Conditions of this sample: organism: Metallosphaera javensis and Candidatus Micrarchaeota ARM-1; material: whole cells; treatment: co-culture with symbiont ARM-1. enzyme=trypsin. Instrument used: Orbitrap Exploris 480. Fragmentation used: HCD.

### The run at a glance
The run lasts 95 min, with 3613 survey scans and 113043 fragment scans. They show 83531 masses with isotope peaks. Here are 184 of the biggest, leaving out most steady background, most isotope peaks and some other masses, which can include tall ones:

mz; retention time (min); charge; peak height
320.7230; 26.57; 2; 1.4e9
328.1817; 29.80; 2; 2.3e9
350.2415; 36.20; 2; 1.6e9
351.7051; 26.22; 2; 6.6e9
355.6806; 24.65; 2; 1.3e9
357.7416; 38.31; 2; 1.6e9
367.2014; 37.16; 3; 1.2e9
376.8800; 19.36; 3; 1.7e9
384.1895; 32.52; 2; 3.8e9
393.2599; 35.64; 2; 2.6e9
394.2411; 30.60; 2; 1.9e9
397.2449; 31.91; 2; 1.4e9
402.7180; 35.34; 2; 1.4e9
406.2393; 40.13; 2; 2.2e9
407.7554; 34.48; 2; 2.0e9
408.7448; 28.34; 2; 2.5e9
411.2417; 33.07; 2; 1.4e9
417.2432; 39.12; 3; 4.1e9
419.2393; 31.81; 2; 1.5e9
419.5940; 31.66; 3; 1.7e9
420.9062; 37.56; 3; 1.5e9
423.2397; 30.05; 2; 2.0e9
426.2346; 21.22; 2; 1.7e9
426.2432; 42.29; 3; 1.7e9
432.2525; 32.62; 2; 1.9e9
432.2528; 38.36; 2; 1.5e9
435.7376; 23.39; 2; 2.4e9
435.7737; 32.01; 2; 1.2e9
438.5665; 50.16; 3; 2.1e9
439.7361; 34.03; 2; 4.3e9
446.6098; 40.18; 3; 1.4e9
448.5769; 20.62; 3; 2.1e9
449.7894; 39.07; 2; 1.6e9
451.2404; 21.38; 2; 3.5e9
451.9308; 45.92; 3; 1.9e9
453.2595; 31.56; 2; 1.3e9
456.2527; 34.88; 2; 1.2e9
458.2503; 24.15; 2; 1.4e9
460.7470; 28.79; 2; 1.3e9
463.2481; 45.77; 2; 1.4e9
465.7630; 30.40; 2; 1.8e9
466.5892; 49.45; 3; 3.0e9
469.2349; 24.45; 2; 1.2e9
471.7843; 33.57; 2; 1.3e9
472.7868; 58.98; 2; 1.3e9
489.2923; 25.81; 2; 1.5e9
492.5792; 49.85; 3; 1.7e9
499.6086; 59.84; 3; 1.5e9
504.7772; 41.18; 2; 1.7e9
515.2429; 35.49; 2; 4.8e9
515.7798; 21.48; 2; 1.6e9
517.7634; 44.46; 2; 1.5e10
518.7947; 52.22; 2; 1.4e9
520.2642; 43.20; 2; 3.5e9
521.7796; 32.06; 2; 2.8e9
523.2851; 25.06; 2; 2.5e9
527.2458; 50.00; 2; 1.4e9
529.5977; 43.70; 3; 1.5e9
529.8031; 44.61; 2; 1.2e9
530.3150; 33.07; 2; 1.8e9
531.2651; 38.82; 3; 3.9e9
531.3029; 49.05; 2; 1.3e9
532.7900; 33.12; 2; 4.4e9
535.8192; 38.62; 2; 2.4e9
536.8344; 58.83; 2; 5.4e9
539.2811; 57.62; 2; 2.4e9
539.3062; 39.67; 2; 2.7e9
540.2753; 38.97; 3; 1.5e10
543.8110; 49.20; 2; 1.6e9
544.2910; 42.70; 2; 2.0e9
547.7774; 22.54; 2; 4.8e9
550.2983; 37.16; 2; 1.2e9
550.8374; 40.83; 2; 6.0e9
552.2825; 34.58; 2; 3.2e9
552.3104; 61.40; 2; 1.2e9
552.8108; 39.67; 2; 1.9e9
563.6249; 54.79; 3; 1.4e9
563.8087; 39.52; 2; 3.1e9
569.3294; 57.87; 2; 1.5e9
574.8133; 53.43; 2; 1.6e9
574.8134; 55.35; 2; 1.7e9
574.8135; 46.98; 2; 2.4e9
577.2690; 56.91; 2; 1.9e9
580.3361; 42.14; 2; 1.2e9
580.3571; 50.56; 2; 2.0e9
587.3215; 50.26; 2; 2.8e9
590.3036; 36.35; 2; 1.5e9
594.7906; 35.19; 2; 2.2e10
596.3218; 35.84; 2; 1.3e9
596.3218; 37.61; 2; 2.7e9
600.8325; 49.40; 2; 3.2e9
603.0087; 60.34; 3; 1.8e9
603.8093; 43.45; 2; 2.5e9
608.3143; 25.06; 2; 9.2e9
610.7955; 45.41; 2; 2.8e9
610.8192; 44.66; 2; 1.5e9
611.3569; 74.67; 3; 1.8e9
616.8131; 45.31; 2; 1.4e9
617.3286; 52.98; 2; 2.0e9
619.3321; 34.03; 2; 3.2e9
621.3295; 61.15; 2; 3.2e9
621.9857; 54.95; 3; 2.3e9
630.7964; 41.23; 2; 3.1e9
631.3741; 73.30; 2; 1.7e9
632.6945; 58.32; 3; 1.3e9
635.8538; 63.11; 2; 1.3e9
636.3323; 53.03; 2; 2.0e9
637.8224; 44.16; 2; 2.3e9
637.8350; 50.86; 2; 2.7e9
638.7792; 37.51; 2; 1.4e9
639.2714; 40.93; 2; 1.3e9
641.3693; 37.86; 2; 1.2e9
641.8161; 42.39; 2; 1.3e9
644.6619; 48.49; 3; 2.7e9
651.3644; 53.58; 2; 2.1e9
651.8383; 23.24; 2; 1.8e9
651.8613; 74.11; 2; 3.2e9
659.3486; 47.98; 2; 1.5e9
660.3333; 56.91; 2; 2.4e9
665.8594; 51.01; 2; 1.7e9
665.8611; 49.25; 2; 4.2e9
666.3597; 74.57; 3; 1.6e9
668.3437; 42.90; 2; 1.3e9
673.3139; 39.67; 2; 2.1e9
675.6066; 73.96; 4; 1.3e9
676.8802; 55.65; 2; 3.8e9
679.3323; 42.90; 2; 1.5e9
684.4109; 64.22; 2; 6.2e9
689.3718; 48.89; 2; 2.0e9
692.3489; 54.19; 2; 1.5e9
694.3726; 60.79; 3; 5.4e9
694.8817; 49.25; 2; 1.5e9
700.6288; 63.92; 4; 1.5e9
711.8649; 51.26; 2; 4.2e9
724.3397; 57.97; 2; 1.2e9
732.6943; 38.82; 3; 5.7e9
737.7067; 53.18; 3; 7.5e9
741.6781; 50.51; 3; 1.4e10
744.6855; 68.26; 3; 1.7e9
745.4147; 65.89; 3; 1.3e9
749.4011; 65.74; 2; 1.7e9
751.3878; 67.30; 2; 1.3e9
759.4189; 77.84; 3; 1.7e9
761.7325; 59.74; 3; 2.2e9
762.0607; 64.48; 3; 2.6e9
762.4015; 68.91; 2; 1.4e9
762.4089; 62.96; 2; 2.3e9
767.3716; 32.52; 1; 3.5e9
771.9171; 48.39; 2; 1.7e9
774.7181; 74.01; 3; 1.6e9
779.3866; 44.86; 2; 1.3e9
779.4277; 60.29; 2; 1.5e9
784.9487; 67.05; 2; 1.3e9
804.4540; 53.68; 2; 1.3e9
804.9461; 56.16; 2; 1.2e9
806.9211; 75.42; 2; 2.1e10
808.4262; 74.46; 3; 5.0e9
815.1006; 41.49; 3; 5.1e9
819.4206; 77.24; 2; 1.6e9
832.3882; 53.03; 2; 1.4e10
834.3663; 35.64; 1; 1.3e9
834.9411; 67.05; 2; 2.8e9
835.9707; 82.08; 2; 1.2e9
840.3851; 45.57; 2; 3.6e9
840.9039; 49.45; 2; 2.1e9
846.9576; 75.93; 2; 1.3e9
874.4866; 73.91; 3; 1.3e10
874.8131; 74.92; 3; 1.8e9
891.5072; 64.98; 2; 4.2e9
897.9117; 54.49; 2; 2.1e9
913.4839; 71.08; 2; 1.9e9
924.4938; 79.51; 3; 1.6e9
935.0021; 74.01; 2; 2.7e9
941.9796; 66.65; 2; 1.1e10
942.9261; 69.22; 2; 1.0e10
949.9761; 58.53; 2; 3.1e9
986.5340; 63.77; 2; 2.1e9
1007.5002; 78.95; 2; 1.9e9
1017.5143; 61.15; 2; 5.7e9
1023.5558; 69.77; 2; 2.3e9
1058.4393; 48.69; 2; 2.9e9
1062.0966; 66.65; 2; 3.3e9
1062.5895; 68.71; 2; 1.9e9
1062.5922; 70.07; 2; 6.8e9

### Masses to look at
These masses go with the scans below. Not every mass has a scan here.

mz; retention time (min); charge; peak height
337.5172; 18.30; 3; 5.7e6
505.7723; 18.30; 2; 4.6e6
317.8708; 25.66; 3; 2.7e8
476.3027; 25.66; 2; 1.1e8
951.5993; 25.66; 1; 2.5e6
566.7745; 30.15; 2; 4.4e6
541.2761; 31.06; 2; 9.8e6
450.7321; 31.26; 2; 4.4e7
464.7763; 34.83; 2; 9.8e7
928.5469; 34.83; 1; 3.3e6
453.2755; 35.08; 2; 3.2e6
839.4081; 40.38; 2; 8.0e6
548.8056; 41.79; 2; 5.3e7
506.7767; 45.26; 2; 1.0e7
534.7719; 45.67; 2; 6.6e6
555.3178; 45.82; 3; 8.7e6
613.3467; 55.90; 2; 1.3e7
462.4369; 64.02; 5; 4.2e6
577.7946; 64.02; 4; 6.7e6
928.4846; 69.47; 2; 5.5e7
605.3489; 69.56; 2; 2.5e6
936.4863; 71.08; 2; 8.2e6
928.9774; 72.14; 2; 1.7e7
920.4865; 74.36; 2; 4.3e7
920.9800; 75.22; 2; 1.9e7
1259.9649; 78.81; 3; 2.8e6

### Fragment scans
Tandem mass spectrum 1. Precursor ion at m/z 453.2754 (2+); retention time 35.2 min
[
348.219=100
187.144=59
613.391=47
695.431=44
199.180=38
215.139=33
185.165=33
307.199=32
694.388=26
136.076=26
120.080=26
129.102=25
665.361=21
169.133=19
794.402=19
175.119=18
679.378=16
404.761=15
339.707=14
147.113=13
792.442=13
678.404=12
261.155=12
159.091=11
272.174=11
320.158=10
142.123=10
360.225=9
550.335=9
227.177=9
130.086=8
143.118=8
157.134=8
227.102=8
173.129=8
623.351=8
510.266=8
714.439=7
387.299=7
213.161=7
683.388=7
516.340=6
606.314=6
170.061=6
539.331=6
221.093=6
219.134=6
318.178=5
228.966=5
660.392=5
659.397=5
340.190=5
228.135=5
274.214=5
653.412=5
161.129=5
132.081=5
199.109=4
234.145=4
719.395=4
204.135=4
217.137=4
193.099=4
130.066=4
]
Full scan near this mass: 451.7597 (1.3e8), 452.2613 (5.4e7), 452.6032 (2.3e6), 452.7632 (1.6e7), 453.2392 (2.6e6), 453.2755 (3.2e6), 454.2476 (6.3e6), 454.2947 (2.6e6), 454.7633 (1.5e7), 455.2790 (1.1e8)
Explained peaks:
ion	m/z
y1-H2O	129.102
y1-NH3	130.086
imm(Y)	136.076
y1	147.113
a2	199.180
b2	227.177
y2	261.155
y6^2	340.190
y3	360.225
y6	679.378
Leading candidate: LIGYVVNK (low)

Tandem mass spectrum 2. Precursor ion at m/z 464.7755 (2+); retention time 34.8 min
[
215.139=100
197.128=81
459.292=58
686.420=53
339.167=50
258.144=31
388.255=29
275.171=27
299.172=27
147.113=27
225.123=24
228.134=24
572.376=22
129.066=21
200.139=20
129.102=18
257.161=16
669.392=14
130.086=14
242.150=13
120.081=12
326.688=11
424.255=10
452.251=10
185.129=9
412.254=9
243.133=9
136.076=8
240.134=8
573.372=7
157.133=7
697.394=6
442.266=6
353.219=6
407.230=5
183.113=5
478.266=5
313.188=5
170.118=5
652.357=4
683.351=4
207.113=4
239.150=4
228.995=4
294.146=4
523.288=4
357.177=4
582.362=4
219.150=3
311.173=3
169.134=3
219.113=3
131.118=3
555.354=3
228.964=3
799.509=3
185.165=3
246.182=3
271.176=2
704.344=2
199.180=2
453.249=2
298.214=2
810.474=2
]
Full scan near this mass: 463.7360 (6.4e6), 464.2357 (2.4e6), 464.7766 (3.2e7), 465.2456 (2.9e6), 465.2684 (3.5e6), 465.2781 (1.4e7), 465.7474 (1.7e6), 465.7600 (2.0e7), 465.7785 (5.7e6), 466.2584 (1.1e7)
Explained peaks:
ion	m/z
y1-H2O	129.102
y1-NH3	130.086
y1	147.113
internal LA-CO	157.133
internal LA	185.129
internal IN-CO	200.139
a2	215.139
b2-H2O	225.123
internal IN	228.134
internal IQ	242.150
b2	243.133
y2-H2O	257.161
y2-NH3	258.144
y2	275.171
internal LAI	298.214
internal NLA	299.172
internal AIQ	313.188
b3-H2O	339.167
b3	357.177
y3	388.255
internal INLA	412.254
y4-NH3	442.266
b4-H2O	452.251
y4	459.292
b5-H2O	523.288
y5-NH3	555.354
y5	572.376
y6-NH3	669.392
y6	686.420
y7	799.509
Leading candidate: EINLAIQK (very high)

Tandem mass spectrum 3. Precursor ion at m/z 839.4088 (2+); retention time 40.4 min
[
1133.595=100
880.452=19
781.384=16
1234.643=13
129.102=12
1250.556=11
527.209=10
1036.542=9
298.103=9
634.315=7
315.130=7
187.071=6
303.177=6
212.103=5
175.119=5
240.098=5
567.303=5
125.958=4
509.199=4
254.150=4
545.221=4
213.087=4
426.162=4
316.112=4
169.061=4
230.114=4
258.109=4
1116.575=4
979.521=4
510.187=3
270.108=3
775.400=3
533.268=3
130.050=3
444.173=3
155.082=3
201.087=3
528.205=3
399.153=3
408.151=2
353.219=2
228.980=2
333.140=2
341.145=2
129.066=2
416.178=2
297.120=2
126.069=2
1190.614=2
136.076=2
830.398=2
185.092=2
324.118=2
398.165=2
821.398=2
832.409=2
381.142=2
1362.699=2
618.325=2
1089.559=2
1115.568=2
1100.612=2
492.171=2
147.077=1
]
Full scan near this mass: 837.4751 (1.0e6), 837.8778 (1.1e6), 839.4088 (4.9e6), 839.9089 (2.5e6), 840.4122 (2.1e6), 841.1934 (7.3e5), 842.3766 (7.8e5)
Explained peaks:
ion	m/z
internal PG	155.082
b2-H2O	169.061
y1	175.119
b2	187.071
internal QT-H2O	212.103
internal QT	230.114
internal EQ-H2O	240.098
internal PGV	254.150
internal EQ	258.109
internal GEQ-H2O	297.120
b3-H2O	298.103
y2	303.177
internal GEQ	315.130
b3	316.112
internal PGVV	353.219
a4	416.178
b4-H2O	426.162
b4	444.173
b5-H2O	527.209
y4	533.268
b5	545.221
y10^2	567.303
y5	634.315
y6	781.384
prec-H2O^2	830.398
y7	880.452
y8	979.521
y9	1036.542
y10-NH3	1116.575
y10	1133.595
y11	1234.643
y12	1362.699
Leading candidate: EGEQTPGVVFTTEQR (very high)

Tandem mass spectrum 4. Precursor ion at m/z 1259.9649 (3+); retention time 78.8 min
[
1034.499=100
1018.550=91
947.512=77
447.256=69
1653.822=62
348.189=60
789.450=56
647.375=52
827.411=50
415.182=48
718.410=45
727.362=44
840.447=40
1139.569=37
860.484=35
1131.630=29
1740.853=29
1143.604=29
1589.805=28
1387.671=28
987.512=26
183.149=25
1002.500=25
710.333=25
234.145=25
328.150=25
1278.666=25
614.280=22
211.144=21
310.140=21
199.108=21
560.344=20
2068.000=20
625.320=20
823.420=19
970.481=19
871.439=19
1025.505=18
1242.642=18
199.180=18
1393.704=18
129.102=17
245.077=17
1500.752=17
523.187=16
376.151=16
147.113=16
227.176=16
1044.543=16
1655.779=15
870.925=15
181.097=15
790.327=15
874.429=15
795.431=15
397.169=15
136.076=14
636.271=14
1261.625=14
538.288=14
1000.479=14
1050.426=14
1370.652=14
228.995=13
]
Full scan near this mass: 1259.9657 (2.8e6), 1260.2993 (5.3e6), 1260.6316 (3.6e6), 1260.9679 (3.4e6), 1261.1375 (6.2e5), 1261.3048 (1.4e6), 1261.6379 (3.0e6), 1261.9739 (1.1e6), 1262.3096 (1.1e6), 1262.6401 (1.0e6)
Explained peaks: none made
Leading candidate: unassigned

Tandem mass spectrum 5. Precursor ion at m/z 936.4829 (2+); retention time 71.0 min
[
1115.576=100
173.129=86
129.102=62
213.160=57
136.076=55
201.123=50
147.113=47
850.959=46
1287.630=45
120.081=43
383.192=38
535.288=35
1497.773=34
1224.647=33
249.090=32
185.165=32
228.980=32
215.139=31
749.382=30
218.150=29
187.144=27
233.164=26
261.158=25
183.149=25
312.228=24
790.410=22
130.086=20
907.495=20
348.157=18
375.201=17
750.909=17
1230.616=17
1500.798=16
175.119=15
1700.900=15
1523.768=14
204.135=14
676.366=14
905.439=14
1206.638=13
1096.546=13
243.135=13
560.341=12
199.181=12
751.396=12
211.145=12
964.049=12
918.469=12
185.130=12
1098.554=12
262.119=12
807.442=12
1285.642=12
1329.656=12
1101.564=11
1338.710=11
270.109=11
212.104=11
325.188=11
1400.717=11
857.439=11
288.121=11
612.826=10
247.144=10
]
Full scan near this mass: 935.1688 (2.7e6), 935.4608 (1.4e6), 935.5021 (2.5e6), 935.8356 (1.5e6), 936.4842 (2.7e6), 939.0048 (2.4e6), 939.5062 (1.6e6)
Explained peaks:
ion	m/z
imm(F)	120.081
y1-H2O	129.102
y1-NH3	130.086
y1	147.113
a2	233.164
b2	261.158
internal GDP	270.109
internal NPL	325.188
b3	375.201
internal PLGD	383.192
y6	676.366
y14^2	749.382
y7	790.410
y8	905.439
y10-NH3	1098.554
y10	1115.576
y11	1230.616
y12	1287.630
y13	1400.717
y14	1497.773
Leading candidate: IFNPLGDPLDNGP(ox)M(ox)VIK (moderate)

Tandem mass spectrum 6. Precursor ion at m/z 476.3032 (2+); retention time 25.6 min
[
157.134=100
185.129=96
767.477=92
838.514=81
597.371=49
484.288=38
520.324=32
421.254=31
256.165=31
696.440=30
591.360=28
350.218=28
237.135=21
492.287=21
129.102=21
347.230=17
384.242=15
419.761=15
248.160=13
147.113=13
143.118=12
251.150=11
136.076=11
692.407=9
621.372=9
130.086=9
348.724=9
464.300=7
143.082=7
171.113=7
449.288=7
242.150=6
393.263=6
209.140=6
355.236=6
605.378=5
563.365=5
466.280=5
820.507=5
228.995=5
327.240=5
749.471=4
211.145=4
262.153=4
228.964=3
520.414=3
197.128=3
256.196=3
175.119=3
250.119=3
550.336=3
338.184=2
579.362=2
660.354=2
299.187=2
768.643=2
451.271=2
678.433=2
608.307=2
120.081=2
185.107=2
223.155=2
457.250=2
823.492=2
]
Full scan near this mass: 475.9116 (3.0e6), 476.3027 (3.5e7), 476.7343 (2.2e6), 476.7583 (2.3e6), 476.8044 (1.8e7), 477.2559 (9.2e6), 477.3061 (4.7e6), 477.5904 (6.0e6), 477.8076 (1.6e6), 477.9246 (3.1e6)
Explained peaks:
ion	m/z
y1-H2O	129.102
y1-NH3	130.086
internal AA	143.082
internal AV-CO	143.118
y1	147.113
a2	157.134
internal AV	171.113
b2	185.129
internal HV-CO	209.140
internal LH-CO	223.155
internal HV	237.135
internal AAV	242.150
y2	248.160
internal LH	251.150
b3	256.165
y5^2	299.187
a4	327.240
internal HVT	338.184
y3	347.230
y6^2	348.724
internal VLH	350.218
b4	355.236
y7^2	384.242
y8^2	419.761
internal AVLH	421.254
internal VLHV	449.288
y4-H2O	466.280
y4	484.288
y5-H2O	579.362
y5	597.371
b6	605.378
y6-H2O	678.433
y6	696.440
y7-H2O	749.471
y7	767.477
y8-H2O	820.507
y8	838.514
Leading candidate: IAAVLHVTK (very high)

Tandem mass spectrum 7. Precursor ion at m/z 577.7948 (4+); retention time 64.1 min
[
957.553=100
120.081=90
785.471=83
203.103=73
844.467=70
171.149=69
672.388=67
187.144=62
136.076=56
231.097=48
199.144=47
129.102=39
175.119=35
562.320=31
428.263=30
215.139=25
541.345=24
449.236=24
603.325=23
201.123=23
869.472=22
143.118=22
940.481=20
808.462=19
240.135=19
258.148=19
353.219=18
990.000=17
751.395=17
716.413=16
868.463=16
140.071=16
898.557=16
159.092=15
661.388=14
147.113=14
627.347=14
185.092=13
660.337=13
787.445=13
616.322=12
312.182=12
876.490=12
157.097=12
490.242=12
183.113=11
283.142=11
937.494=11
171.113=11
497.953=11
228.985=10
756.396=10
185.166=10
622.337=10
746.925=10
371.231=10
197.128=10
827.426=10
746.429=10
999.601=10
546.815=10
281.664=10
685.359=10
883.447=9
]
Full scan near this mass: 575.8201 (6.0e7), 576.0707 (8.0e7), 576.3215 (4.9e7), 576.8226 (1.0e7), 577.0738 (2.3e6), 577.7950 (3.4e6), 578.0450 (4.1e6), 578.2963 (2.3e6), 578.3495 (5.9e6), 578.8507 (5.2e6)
Explained peaks:
ion	m/z
imm(F)	120.081
y1	175.119
a2	203.103
b2	231.097
y4^2	281.664
y3	449.236
y4	562.320
y16^3	660.337
y5	661.388
y6	808.462
y7	937.494
y16^2	990.000
Leading candidate: TEVD(me)EEEAK(me)QALEFVLHHR (very low); alternatively TEVDE(me)EEAK(me)QALEFVLHHR (very low); alternatively TEVDEE(me)EAK(me)QALEFVLHHR (very low); alternatively TEVDEEE(me)AK(me)QALEFVLHHR (very low)

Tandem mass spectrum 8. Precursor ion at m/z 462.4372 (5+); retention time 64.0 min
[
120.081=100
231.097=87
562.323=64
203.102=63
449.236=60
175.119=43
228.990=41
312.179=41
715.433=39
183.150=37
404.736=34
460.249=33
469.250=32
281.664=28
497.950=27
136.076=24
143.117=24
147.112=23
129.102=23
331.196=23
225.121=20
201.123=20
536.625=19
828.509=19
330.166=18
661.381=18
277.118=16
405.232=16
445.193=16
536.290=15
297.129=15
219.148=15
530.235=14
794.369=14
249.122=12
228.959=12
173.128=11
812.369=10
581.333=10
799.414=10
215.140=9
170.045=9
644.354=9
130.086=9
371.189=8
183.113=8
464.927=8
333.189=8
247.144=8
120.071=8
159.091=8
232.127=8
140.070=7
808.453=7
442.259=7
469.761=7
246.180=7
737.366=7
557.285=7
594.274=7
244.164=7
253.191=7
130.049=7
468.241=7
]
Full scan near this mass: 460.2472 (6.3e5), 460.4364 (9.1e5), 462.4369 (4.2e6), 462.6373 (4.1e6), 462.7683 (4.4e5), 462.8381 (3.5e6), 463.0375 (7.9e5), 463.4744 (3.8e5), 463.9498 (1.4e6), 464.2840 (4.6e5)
Explained peaks:
ion	m/z
imm(F)	120.081
y1	175.119
a2	203.102
internal FV-CO	219.148
y3^2	225.121
b2	231.097
internal FV	247.144
internal EF-CO	249.122
internal EF	277.118
y4^2	281.664
y2	312.179
b3	330.166
y5^2	331.196
y6^2	404.736
b4	445.193
y3	449.236
y7-H2O^2	460.249
y7^2	469.250
b9^2	530.235
y4	562.323
b10^2	594.274
y5-NH3	644.354
y5	661.381
y6	808.453
Leading candidate: TEVDE(me)EEAK(me)QALEFVLHHR (very low); alternatively TEVDEE(me)EAK(me)QALEFVLHHR (very low); alternatively TEVDEEE(me)AK(me)QALEFVLHHR (very low); alternatively TEVD(me)EEEAK(me)QALEFVLHHR (very low)

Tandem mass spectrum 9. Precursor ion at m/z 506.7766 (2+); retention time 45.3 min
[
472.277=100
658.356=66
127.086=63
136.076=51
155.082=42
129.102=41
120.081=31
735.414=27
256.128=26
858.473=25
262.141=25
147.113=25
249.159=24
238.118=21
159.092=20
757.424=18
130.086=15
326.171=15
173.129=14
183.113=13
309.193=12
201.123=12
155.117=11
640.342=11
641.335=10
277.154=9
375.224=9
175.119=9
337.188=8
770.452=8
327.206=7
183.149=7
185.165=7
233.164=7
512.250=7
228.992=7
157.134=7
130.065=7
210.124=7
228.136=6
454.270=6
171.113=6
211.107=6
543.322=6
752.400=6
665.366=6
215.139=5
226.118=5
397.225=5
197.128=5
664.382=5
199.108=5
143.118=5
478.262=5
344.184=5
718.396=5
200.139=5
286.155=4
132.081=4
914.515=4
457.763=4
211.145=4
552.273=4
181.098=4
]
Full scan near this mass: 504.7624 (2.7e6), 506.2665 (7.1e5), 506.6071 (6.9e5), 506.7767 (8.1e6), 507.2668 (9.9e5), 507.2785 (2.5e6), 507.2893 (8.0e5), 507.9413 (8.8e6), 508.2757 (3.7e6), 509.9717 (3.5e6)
Explained peaks:
ion	m/z
a2	127.086
y1-H2O	129.102
y1-NH3	130.086
y1	147.113
b2	155.082
imm(W)	159.092
internal PT-CO	171.113
internal TV-CO	173.129
internal PT-H2O	181.098
internal TV-H2O	183.113
internal PL-CO	183.149
internal PT	199.108
internal TV	201.123
internal PL	211.145
a3	228.136
b3-H2O	238.118
b3	256.128
y2	262.141
internal VW	286.155
internal PLD	326.171
b4-H2O	337.188
y3	375.224
internal WPL	397.225
y4-H2O	454.270
y4	472.277
y8^2	478.262
internal WPLD	512.250
y5-H2O	640.342
y5-NH3	641.335
y5	658.356
y6	757.424
y7	858.473
Leading candidate: GPTVWPLDK (very high)

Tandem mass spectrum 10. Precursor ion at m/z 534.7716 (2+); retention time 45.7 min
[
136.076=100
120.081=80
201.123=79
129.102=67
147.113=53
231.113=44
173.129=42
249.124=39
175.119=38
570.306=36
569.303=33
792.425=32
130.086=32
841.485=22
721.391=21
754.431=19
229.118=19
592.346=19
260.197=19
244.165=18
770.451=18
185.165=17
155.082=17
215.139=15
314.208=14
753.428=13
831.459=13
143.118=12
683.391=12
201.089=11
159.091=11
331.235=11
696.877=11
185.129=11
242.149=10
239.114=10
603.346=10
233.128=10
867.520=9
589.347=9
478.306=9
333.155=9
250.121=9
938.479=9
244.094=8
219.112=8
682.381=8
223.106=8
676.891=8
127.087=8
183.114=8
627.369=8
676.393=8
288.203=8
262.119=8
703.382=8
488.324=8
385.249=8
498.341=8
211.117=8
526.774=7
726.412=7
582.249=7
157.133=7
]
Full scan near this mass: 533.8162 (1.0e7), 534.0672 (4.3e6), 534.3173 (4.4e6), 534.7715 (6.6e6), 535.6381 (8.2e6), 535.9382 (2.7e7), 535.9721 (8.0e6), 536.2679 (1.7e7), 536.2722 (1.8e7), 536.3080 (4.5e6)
Explained peaks:
ion	m/z
imm(F)	120.081
y1-H2O	129.102
y1-NH3	130.086
y1	147.113
a2	249.124
y2	260.197
y3-NH3	314.208
y3	331.235
internal NFA	333.155
y4	478.306
y5	592.346
y6-H2O	703.382
y6	721.391
y7	792.425
Leading candidate: EFAENFALK (very high)

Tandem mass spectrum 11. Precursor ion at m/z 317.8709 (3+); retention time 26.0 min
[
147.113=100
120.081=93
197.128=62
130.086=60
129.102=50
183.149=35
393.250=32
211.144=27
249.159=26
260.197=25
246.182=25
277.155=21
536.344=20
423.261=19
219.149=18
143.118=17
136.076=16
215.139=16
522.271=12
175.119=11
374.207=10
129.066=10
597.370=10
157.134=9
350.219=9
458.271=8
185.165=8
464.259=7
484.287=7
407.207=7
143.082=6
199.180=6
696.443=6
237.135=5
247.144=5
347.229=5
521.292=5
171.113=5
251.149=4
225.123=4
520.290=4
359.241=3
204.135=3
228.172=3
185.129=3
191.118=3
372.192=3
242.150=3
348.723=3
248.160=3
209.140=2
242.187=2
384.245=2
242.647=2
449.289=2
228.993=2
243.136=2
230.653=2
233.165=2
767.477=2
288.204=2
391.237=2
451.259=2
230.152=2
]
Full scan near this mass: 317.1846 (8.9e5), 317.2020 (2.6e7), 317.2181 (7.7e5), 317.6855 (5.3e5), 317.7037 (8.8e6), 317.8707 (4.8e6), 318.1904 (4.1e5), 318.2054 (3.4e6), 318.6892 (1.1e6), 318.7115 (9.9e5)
The same neutral mass as scan 6, in a different charge state and at about the same time. Shared peaks include that scan's y2, y3, y4, y5, y6, y6^2, y7 and y7^2.
Explained peaks:
ion	m/z
y1-H2O	129.102
y1-NH3	130.086
y1	147.113
a2	157.134
b2	185.129
a3	228.172
y2-H2O	230.152
internal AAV	242.150
y4^2	242.647
y2	248.160
y3	347.229
y6^2	348.723
internal VLH	350.219
y7^2	384.245
internal VLHV	449.289
y4	484.287
y5	597.370
y6	696.443
y7	767.477
Leading candidate: IAAVLHVTK (very high)

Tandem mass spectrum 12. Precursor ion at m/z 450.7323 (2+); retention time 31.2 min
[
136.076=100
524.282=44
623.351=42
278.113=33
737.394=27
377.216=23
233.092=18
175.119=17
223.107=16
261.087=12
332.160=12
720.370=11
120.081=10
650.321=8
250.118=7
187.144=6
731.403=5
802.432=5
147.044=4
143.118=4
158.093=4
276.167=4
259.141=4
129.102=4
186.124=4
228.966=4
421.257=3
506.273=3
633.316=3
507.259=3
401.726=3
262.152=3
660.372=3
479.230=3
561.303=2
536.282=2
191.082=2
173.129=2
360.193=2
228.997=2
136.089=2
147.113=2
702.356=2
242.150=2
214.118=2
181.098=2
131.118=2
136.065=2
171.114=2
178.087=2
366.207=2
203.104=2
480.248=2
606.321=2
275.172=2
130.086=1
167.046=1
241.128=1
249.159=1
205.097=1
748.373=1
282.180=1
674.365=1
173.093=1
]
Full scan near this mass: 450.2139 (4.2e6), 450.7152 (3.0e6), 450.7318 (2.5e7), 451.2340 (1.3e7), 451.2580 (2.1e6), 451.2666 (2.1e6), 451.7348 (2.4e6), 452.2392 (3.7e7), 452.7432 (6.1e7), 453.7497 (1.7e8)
Explained peaks:
ion	m/z
imm(F)	120.081
imm(Y)	136.076
y1-NH3	158.093
y1	175.119
internal NV-CO	186.124
internal TT	203.104
internal NV	214.118
a2	250.118
y2-NH3	259.141
b2-NH3	261.087
y2	276.167
b2	278.113
y3	377.216
y4-H2O	506.273
y4-NH3	507.259
y4	524.282
y5-NH3	606.321
y5	623.351
y6-NH3	720.370
y6	737.394
Leading candidate: YNVFTTR (very high)

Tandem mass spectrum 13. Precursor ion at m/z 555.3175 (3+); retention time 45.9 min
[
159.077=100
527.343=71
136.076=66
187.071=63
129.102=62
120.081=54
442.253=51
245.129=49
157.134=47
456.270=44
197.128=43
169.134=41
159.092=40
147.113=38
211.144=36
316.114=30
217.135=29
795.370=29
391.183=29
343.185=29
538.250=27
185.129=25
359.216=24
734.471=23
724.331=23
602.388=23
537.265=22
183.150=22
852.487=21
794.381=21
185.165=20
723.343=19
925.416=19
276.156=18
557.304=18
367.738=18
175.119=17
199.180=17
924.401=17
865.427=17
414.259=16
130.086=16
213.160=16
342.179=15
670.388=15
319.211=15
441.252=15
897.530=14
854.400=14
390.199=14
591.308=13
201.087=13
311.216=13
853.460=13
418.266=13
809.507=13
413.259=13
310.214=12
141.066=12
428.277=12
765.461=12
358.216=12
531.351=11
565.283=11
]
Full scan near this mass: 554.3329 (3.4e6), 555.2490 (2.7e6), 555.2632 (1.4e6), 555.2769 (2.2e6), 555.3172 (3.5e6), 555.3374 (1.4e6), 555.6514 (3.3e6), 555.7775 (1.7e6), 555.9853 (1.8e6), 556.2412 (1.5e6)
Explained peaks:
ion	m/z
y1-H2O	129.102
y1-NH3	130.086
imm(Y)	136.076
y1	147.113
y4	418.266
b10-H2O^2	441.252
y5	531.351
b6	557.304
y6	602.388
b7	670.388
y7	765.461
y8	852.487
Leading candidate: AKNTAAIAASYALTGLK (high)

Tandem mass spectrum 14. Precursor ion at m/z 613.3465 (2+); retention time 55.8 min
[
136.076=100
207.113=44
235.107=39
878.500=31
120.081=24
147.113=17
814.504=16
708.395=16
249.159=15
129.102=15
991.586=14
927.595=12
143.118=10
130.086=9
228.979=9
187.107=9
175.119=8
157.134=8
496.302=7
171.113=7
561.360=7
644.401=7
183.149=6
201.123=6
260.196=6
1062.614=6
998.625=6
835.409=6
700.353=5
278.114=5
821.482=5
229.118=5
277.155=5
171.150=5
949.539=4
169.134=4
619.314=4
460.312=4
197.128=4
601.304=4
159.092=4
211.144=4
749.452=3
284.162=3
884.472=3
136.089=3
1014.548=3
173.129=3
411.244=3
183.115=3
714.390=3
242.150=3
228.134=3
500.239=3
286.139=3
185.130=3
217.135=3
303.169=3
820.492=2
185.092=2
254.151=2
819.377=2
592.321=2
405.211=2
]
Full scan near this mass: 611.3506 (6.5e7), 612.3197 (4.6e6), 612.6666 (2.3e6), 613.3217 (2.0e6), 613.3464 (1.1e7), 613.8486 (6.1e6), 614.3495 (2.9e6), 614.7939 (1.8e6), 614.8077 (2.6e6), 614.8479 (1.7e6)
Explained peaks:
ion	m/z
y1-H2O	129.102
y1-NH3	130.086
imm(Y)	136.076
internal LG-CO	143.118
y1	147.113
internal AL-CO	157.134
internal LG	171.113
internal SL-CO	173.129
internal AL	185.130
internal SL	201.123
a2	207.113
b2	235.107
internal ALG	242.150
y2	260.196
b4	405.211
y7^2	411.244
y4	460.312
y5	561.360
y6-CH4SO	644.401
y6	708.395
y8-CH4SO	814.504
y7	821.482
b8-H2O	835.409
y8	878.500
y9	991.586
y10-CH4SO	998.625
y10	1062.614
Leading candidate: YALGIM(ox)TSLLK (very high)

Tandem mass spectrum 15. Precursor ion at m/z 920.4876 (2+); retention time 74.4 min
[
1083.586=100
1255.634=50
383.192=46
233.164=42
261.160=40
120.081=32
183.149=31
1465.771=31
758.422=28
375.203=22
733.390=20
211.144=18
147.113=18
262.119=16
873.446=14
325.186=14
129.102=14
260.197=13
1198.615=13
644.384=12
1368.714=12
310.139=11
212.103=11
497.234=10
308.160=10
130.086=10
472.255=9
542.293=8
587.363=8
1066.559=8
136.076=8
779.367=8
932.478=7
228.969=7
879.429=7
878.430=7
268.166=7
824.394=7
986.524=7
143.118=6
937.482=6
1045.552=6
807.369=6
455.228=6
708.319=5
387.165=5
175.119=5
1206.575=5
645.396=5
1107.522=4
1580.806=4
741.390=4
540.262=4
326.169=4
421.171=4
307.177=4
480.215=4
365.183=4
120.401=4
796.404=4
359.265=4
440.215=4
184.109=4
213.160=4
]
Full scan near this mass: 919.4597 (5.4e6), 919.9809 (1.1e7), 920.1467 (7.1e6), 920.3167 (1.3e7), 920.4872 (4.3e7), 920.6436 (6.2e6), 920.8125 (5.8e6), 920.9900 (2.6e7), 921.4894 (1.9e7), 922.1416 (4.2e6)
Explained peaks:
ion	m/z
imm(F)	120.081
y1-H2O	129.102
y1-NH3	130.086
y1	147.113
internal PL-CO	183.149
internal NP-CO	184.109
internal PL	211.144
internal NP	212.103
internal VI	213.160
a2	233.164
y2	260.197
b2	261.160
internal FN	262.119
internal PLG	268.166
internal NPL	325.186
internal DPL	326.169
y3	359.265
b3	375.203
internal PLGD	383.192
internal PLDN	440.215
b4-NH3	455.228
b4	472.255
internal PLDNG	497.234
y10^2	542.293
y5	587.363
y6	644.384
y14^2	733.390
y7-NH3	741.390
y7	758.422
y8	873.446
y9	986.524
y10-NH3	1066.559
y10	1083.586
y11	1198.615
y12	1255.634
y13	1368.714
y14	1465.771
Leading candidate: IFNPLGDPLDNGPMVIK (very high)

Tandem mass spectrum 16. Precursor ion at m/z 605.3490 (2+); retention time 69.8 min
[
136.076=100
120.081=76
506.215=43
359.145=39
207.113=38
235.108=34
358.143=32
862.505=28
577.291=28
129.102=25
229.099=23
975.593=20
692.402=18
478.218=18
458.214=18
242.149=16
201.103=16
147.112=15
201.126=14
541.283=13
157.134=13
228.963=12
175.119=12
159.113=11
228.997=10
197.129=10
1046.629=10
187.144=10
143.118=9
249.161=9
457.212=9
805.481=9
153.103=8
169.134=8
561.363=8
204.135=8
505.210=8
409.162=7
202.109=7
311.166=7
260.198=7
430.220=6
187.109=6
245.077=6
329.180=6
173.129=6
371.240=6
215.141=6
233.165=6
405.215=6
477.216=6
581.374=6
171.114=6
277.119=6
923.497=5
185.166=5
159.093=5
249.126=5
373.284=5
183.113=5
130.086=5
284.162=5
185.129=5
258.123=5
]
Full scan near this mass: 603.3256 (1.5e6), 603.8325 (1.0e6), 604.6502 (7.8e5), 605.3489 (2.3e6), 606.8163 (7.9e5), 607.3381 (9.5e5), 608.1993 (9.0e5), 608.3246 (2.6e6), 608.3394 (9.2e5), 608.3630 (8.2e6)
Relative to scan 14, the neutral mass is about 15.99 Da lighter. Recurring here: that scan's b2, b4, y1, y2 and y5. Shifted by that mass: that scan's y6 to 692.402, y7 to 805.481, y8 to 862.505, y9 to 975.593, y10 to 1046.629.
Explained peaks:
ion	m/z
y1-H2O	129.102
y1-NH3	130.086
imm(Y)	136.076
y1	147.112
a2	207.113
b2	235.108
internal ALG	242.149
y2	260.198
y3	373.284
b4	405.215
y5	561.363
y6	692.402
y7	805.481
y8	862.505
y9	975.593
y10	1046.629
Leading candidate: YALGIMTSLLK (very high)

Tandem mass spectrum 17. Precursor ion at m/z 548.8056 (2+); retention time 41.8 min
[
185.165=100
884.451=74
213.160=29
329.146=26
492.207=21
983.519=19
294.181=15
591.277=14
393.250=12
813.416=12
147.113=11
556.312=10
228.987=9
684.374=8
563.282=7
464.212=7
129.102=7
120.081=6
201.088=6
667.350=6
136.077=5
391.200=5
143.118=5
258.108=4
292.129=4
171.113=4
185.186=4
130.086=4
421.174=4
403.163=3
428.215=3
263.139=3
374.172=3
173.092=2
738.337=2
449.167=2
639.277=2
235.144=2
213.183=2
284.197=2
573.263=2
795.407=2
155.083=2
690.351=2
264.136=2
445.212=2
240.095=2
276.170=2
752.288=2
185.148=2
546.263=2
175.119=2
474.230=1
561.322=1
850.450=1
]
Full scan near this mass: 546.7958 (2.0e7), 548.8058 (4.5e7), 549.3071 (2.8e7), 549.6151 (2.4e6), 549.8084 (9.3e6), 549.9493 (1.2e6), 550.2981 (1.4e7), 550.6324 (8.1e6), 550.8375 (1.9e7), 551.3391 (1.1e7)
Explained peaks:
ion	m/z
imm(F)	120.081
y1-H2O	129.102
y1-NH3	130.086
imm(Y)	136.077
internal VA-CO	143.118
y1	147.113
internal VA	171.113
internal AE-CO	173.092
a2	185.165
internal AE	201.088
b2	213.160
internal YV-CO	235.144
internal EQ	258.108
internal YV	263.139
internal QY-CO	264.136
y2-H2O	276.170
b3	284.197
internal QY	292.129
y2	294.181
internal AEQ	329.146
internal QYV	391.200
y3	393.250
internal EQY-H2O	403.163
internal EQY	421.174
internal VAEQ	428.215
internal AEQY	492.207
y4	556.312
y5-NH3	667.350
y5	684.374
y6-H2O	795.407
y6	813.416
y7	884.451
y8	983.519
Leading candidate: IVAEQYVFK (very high)

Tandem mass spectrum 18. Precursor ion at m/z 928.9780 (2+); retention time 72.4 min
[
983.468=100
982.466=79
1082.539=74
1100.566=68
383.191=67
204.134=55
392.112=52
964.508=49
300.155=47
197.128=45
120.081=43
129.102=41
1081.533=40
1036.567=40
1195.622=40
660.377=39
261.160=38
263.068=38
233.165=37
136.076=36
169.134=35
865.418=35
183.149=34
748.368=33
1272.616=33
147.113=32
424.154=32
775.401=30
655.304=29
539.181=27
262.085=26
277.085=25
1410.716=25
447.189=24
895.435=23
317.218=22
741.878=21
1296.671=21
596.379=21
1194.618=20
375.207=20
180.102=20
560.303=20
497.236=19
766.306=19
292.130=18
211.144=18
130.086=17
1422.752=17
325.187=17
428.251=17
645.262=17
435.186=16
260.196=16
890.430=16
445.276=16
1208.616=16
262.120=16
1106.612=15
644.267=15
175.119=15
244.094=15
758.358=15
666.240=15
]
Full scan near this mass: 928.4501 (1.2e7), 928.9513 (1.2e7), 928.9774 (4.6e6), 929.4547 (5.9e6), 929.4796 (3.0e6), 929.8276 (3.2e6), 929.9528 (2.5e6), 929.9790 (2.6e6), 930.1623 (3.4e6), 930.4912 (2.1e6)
Compared with scan 15, the neutral mass is about 16.98 Da heavier. The peaks in common include that scan's b2, b3, y1 and y2. Moved by the same mass, divided by the ion's charge: scan 15's y7 to 775.401, y8 to 890.430, y10 to 1100.566, y12 to 1272.616, y14^2 to 741.878.
Explained peaks:
ion	m/z
imm(F)	120.081
y1-H2O	129.102
y1-NH3	130.086
y1	147.113
a2	233.165
y2	260.196
b2	261.160
internal NPL	325.187
b3	375.207
internal PLGD	383.191
y6-CH4SO	596.379
y6	660.377
y14^2	741.878
y7	775.401
y8	890.430
y10-CH4SO	1036.567
b10	1082.539
y10	1100.566
y12-CH4SO	1208.616
y12	1272.616
Leading candidate: IFNPLGDPLDN(deam)GPM(ox)VIK (high)

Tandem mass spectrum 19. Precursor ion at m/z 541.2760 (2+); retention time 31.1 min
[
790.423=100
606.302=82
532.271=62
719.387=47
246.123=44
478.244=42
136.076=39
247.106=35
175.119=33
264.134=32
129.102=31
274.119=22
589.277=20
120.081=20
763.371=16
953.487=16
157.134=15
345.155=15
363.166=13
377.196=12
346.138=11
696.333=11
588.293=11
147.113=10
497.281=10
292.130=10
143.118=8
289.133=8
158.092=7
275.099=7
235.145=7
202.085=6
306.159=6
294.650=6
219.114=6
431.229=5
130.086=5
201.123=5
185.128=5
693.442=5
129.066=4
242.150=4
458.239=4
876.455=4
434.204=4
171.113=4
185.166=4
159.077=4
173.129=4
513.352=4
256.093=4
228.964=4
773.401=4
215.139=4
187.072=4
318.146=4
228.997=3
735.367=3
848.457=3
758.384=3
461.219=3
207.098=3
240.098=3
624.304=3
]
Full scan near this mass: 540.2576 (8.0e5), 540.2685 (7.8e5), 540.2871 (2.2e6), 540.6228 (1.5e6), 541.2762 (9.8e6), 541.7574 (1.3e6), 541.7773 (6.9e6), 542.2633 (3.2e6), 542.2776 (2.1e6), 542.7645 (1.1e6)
Explained peaks:
ion	m/z
imm(Y)	136.076
internal AI-CO	157.134
y1-NH3	158.092
y1	175.119
internal AI	185.128
internal IQ	242.150
a2	264.134
b2-H2O	274.119
b2-NH3	275.099
y2-NH3	289.133
b2	292.130
y5-H2O^2	294.650
y2	306.159
b3-H2O	345.155
b3-NH3	346.138
b3	363.166
y3	377.196
b4-H2O	458.239
y4-NH3	461.219
y4	478.244
prec-H2O^2	532.271
y5-H2O	588.293
y5-NH3	589.277
y5	606.302
y6	719.387
b7-H2O	758.384
y7-NH3	773.401
y7	790.423
y8	953.487
Leading candidate: QYAIQTAMR (very high)

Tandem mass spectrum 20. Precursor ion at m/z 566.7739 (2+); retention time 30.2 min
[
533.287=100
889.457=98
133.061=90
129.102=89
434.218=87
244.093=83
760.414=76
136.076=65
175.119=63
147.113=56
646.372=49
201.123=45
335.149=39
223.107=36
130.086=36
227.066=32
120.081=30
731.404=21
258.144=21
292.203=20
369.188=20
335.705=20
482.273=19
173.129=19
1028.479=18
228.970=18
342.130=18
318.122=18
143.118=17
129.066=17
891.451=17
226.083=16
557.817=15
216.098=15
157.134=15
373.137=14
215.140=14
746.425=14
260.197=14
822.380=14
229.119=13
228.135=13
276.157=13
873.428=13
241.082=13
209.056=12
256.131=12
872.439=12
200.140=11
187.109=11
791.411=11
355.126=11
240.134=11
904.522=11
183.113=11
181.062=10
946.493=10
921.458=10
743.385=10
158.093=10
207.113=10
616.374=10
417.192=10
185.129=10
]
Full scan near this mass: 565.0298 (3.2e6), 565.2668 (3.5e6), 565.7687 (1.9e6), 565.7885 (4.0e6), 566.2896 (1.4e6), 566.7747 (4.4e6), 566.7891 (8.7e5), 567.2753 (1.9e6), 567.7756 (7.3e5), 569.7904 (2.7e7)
Explained peaks:
ion	m/z
y1-NH3	158.093
y1	175.119
internal NL-CO	200.140
a2	216.098
b2-H2O	226.083
b2-NH3	227.066
internal NL	228.135
b2	244.093
y2-NH3	318.122
y2	335.149
b3-H2O	355.126
b3	373.137
y3-NH3	417.192
y3	434.218
y4	533.287
y5	646.372
y6-NH3	743.385
y6	760.414
y7	889.457
Leading candidate: DQENLVVC(cam)R (very high)

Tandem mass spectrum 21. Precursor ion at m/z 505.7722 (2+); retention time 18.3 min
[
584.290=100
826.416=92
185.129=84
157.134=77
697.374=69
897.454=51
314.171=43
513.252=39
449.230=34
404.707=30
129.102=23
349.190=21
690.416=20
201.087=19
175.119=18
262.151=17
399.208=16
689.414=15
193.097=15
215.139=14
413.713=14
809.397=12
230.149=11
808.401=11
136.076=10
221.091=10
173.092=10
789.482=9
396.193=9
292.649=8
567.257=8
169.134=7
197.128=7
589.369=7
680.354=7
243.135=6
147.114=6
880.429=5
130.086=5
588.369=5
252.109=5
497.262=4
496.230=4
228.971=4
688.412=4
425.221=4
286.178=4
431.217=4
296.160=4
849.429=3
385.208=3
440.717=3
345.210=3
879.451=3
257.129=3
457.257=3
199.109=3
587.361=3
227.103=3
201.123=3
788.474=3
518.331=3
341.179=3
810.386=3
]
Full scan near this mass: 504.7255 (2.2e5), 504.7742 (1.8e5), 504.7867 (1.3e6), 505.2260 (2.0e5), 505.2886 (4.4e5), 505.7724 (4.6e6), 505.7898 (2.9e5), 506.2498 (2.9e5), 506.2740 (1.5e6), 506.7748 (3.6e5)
Explained peaks:
ion	m/z
a2	157.134
internal AE-CO	173.092
y1	175.119
b2	185.129
internal AE	201.087
internal EL-CO	215.139
internal EL	243.135
internal NH	252.109
y4^2	257.129
y2	262.151
a3	286.178
y5^2	292.649
b3-H2O	296.160
b3	314.171
y6^2	349.190
internal AELA	385.208
y3	399.208
y7-H2O^2	404.707
y7^2	413.713
y8-NH3^2	440.717
y8^2	449.230
y4-NH3	496.230
prec-NH3^2	497.262
y4	513.252
y5	584.290
y6	697.374
y7-H2O	808.401
y7-NH3	809.397
y7	826.416
y8-H2O	879.451
y8-NH3	880.429
y8	897.454
Leading candidate: LAELANHSR (very high)

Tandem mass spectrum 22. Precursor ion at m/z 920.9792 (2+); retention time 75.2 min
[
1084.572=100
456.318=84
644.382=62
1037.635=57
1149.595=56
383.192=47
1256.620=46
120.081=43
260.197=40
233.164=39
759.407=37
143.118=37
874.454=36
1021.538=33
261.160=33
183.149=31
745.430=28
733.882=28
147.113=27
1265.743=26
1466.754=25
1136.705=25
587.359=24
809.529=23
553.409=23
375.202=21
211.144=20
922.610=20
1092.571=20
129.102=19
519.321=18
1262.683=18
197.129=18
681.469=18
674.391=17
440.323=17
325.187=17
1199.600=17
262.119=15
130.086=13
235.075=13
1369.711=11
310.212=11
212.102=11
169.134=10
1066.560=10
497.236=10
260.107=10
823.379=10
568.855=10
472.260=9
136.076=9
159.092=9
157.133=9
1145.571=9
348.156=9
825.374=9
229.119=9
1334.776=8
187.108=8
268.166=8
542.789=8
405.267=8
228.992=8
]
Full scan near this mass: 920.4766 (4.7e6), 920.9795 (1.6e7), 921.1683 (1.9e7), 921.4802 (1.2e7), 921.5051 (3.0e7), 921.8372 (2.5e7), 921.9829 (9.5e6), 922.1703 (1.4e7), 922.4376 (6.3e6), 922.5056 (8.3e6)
Against scan 15, this peptide measures about 0.98 Da heavier. Shared peaks include scan 15's b2, b3, b4, y1, y2, y5 and y6. Shifted by that mass, divided by the ion's charge: scan 15's y7 to 759.407, y10 to 1084.572, y10^2 to 542.789, y11 to 1199.600, y12 to 1256.620.
Explained peaks:
ion	m/z
imm(F)	120.081
y1-H2O	129.102
y1-NH3	130.086
y1	147.113
a2	233.164
y2	260.197
b2	261.160
internal PLG	268.166
internal NPL	325.187
b3	375.202
internal PLGD	383.192
b4	472.260
y10^2	542.789
y5	587.359
y6	644.382
y14^2	733.882
y7	759.407
y10-H2O	1066.560
y10	1084.572
y11	1199.600
y12	1256.620
y13	1369.711
y14	1466.754
Leading candidate: IFNPLGDPLDN(deam)GPMVIK (very high)

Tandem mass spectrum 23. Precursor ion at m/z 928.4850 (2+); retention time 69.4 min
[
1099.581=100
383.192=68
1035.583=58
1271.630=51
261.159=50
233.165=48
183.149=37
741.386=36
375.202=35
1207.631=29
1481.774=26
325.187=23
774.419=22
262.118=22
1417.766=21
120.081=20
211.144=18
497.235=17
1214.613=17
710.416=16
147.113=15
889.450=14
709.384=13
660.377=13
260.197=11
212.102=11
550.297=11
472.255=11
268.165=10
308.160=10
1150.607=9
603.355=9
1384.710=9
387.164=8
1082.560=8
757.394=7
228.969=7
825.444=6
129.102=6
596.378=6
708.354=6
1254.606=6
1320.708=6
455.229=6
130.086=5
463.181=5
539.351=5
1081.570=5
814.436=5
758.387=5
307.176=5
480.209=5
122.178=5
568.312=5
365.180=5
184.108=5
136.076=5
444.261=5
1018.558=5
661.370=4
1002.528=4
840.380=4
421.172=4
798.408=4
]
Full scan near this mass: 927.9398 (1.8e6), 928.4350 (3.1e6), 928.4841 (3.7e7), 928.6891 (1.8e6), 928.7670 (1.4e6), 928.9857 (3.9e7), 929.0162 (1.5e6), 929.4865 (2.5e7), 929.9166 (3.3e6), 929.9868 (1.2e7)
Compared with scan 18, this peptide measures about 0.99 Da lighter. Shared peaks include that scan's b2, b3, b10, y1, y2 and y6. Shifted by that mass, divided by the ion's charge: scan 18's y7 to 774.419, y8 to 889.450, y10 to 1099.581, y12 to 1271.630, y14^2 to 741.386.
Explained peaks:
ion	m/z
imm(F)	120.081
y1-H2O	129.102
y1-NH3	130.086
y1	147.113
internal PL-CO	183.149
internal NP-CO	184.108
internal PL	211.144
internal NP	212.102
a2	233.165
y2	260.197
b2	261.159
internal FN	262.118
internal PLG	268.165
internal NPL	325.187
b3	375.202
internal PLGD	383.192
a4	444.261
b4-NH3	455.229
b4	472.255
internal PLDNG	497.235
y10^2	550.297
b5-NH3	568.312
y6-CH4SO	596.378
y5	603.355
y6	660.377
y14-CH4SO^2	709.384
y7-CH4SO	710.416
y14^2	741.386
b7	757.394
y7	774.419
y15^2	798.408
y8-CH4SO	825.444
y8	889.450
y9	1002.528
y10-CH4SO	1035.583
y10-H2O	1081.570
b10	1082.560
y10	1099.581
y11-CH4SO	1150.607
y12-CH4SO	1207.631
y11	1214.613
y12-NH3	1254.606
y12	1271.630
y13-CH4SO	1320.708
y13	1384.710
y14-CH4SO	1417.766
y14	1481.774
Leading candidate: IFNPLGDPLDNGPM(ox)VIK (very high)

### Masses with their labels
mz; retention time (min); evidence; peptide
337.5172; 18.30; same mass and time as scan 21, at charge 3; LAELANHSR
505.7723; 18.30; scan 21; LAELANHSR
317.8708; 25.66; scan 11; IAAVLHVTK
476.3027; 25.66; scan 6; IAAVLHVTK
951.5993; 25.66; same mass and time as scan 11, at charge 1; IAAVLHVTK
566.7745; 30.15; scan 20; DQENLVVC(cam)R
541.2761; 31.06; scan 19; QYAIQTAMR
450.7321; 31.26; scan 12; YNVFTTR
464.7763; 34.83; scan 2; EINLAIQK
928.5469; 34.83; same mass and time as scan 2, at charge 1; EINLAIQK
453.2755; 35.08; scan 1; LIGYVVNK (uncertain)
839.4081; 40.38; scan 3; EGEQTPGVVFTTEQR
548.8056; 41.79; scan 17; IVAEQYVFK
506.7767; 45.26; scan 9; GPTVWPLDK
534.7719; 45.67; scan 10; EFAENFALK
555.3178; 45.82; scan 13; AKNTAAIAASYALTGLK
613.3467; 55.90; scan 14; YALGIM(ox)TSLLK
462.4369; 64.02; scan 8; TEVDE(me)EEAK(me)QALEFVLHHR (only a guess)
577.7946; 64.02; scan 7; TEVD(me)EEEAK(me)QALEFVLHHR (only a guess)
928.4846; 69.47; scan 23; IFNPLGDPLDNGPM(ox)VIK
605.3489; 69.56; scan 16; YALGIMTSLLK
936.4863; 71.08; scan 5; IFNPLGDPLDNGP(ox)M(ox)VIK (uncertain)
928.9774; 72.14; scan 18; IFNPLGDPLDN(deam)GPM(ox)VIK
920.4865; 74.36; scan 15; IFNPLGDPLDNGPMVIK
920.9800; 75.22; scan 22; IFNPLGDPLDN(deam)GPMVIK
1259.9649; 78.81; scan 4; no label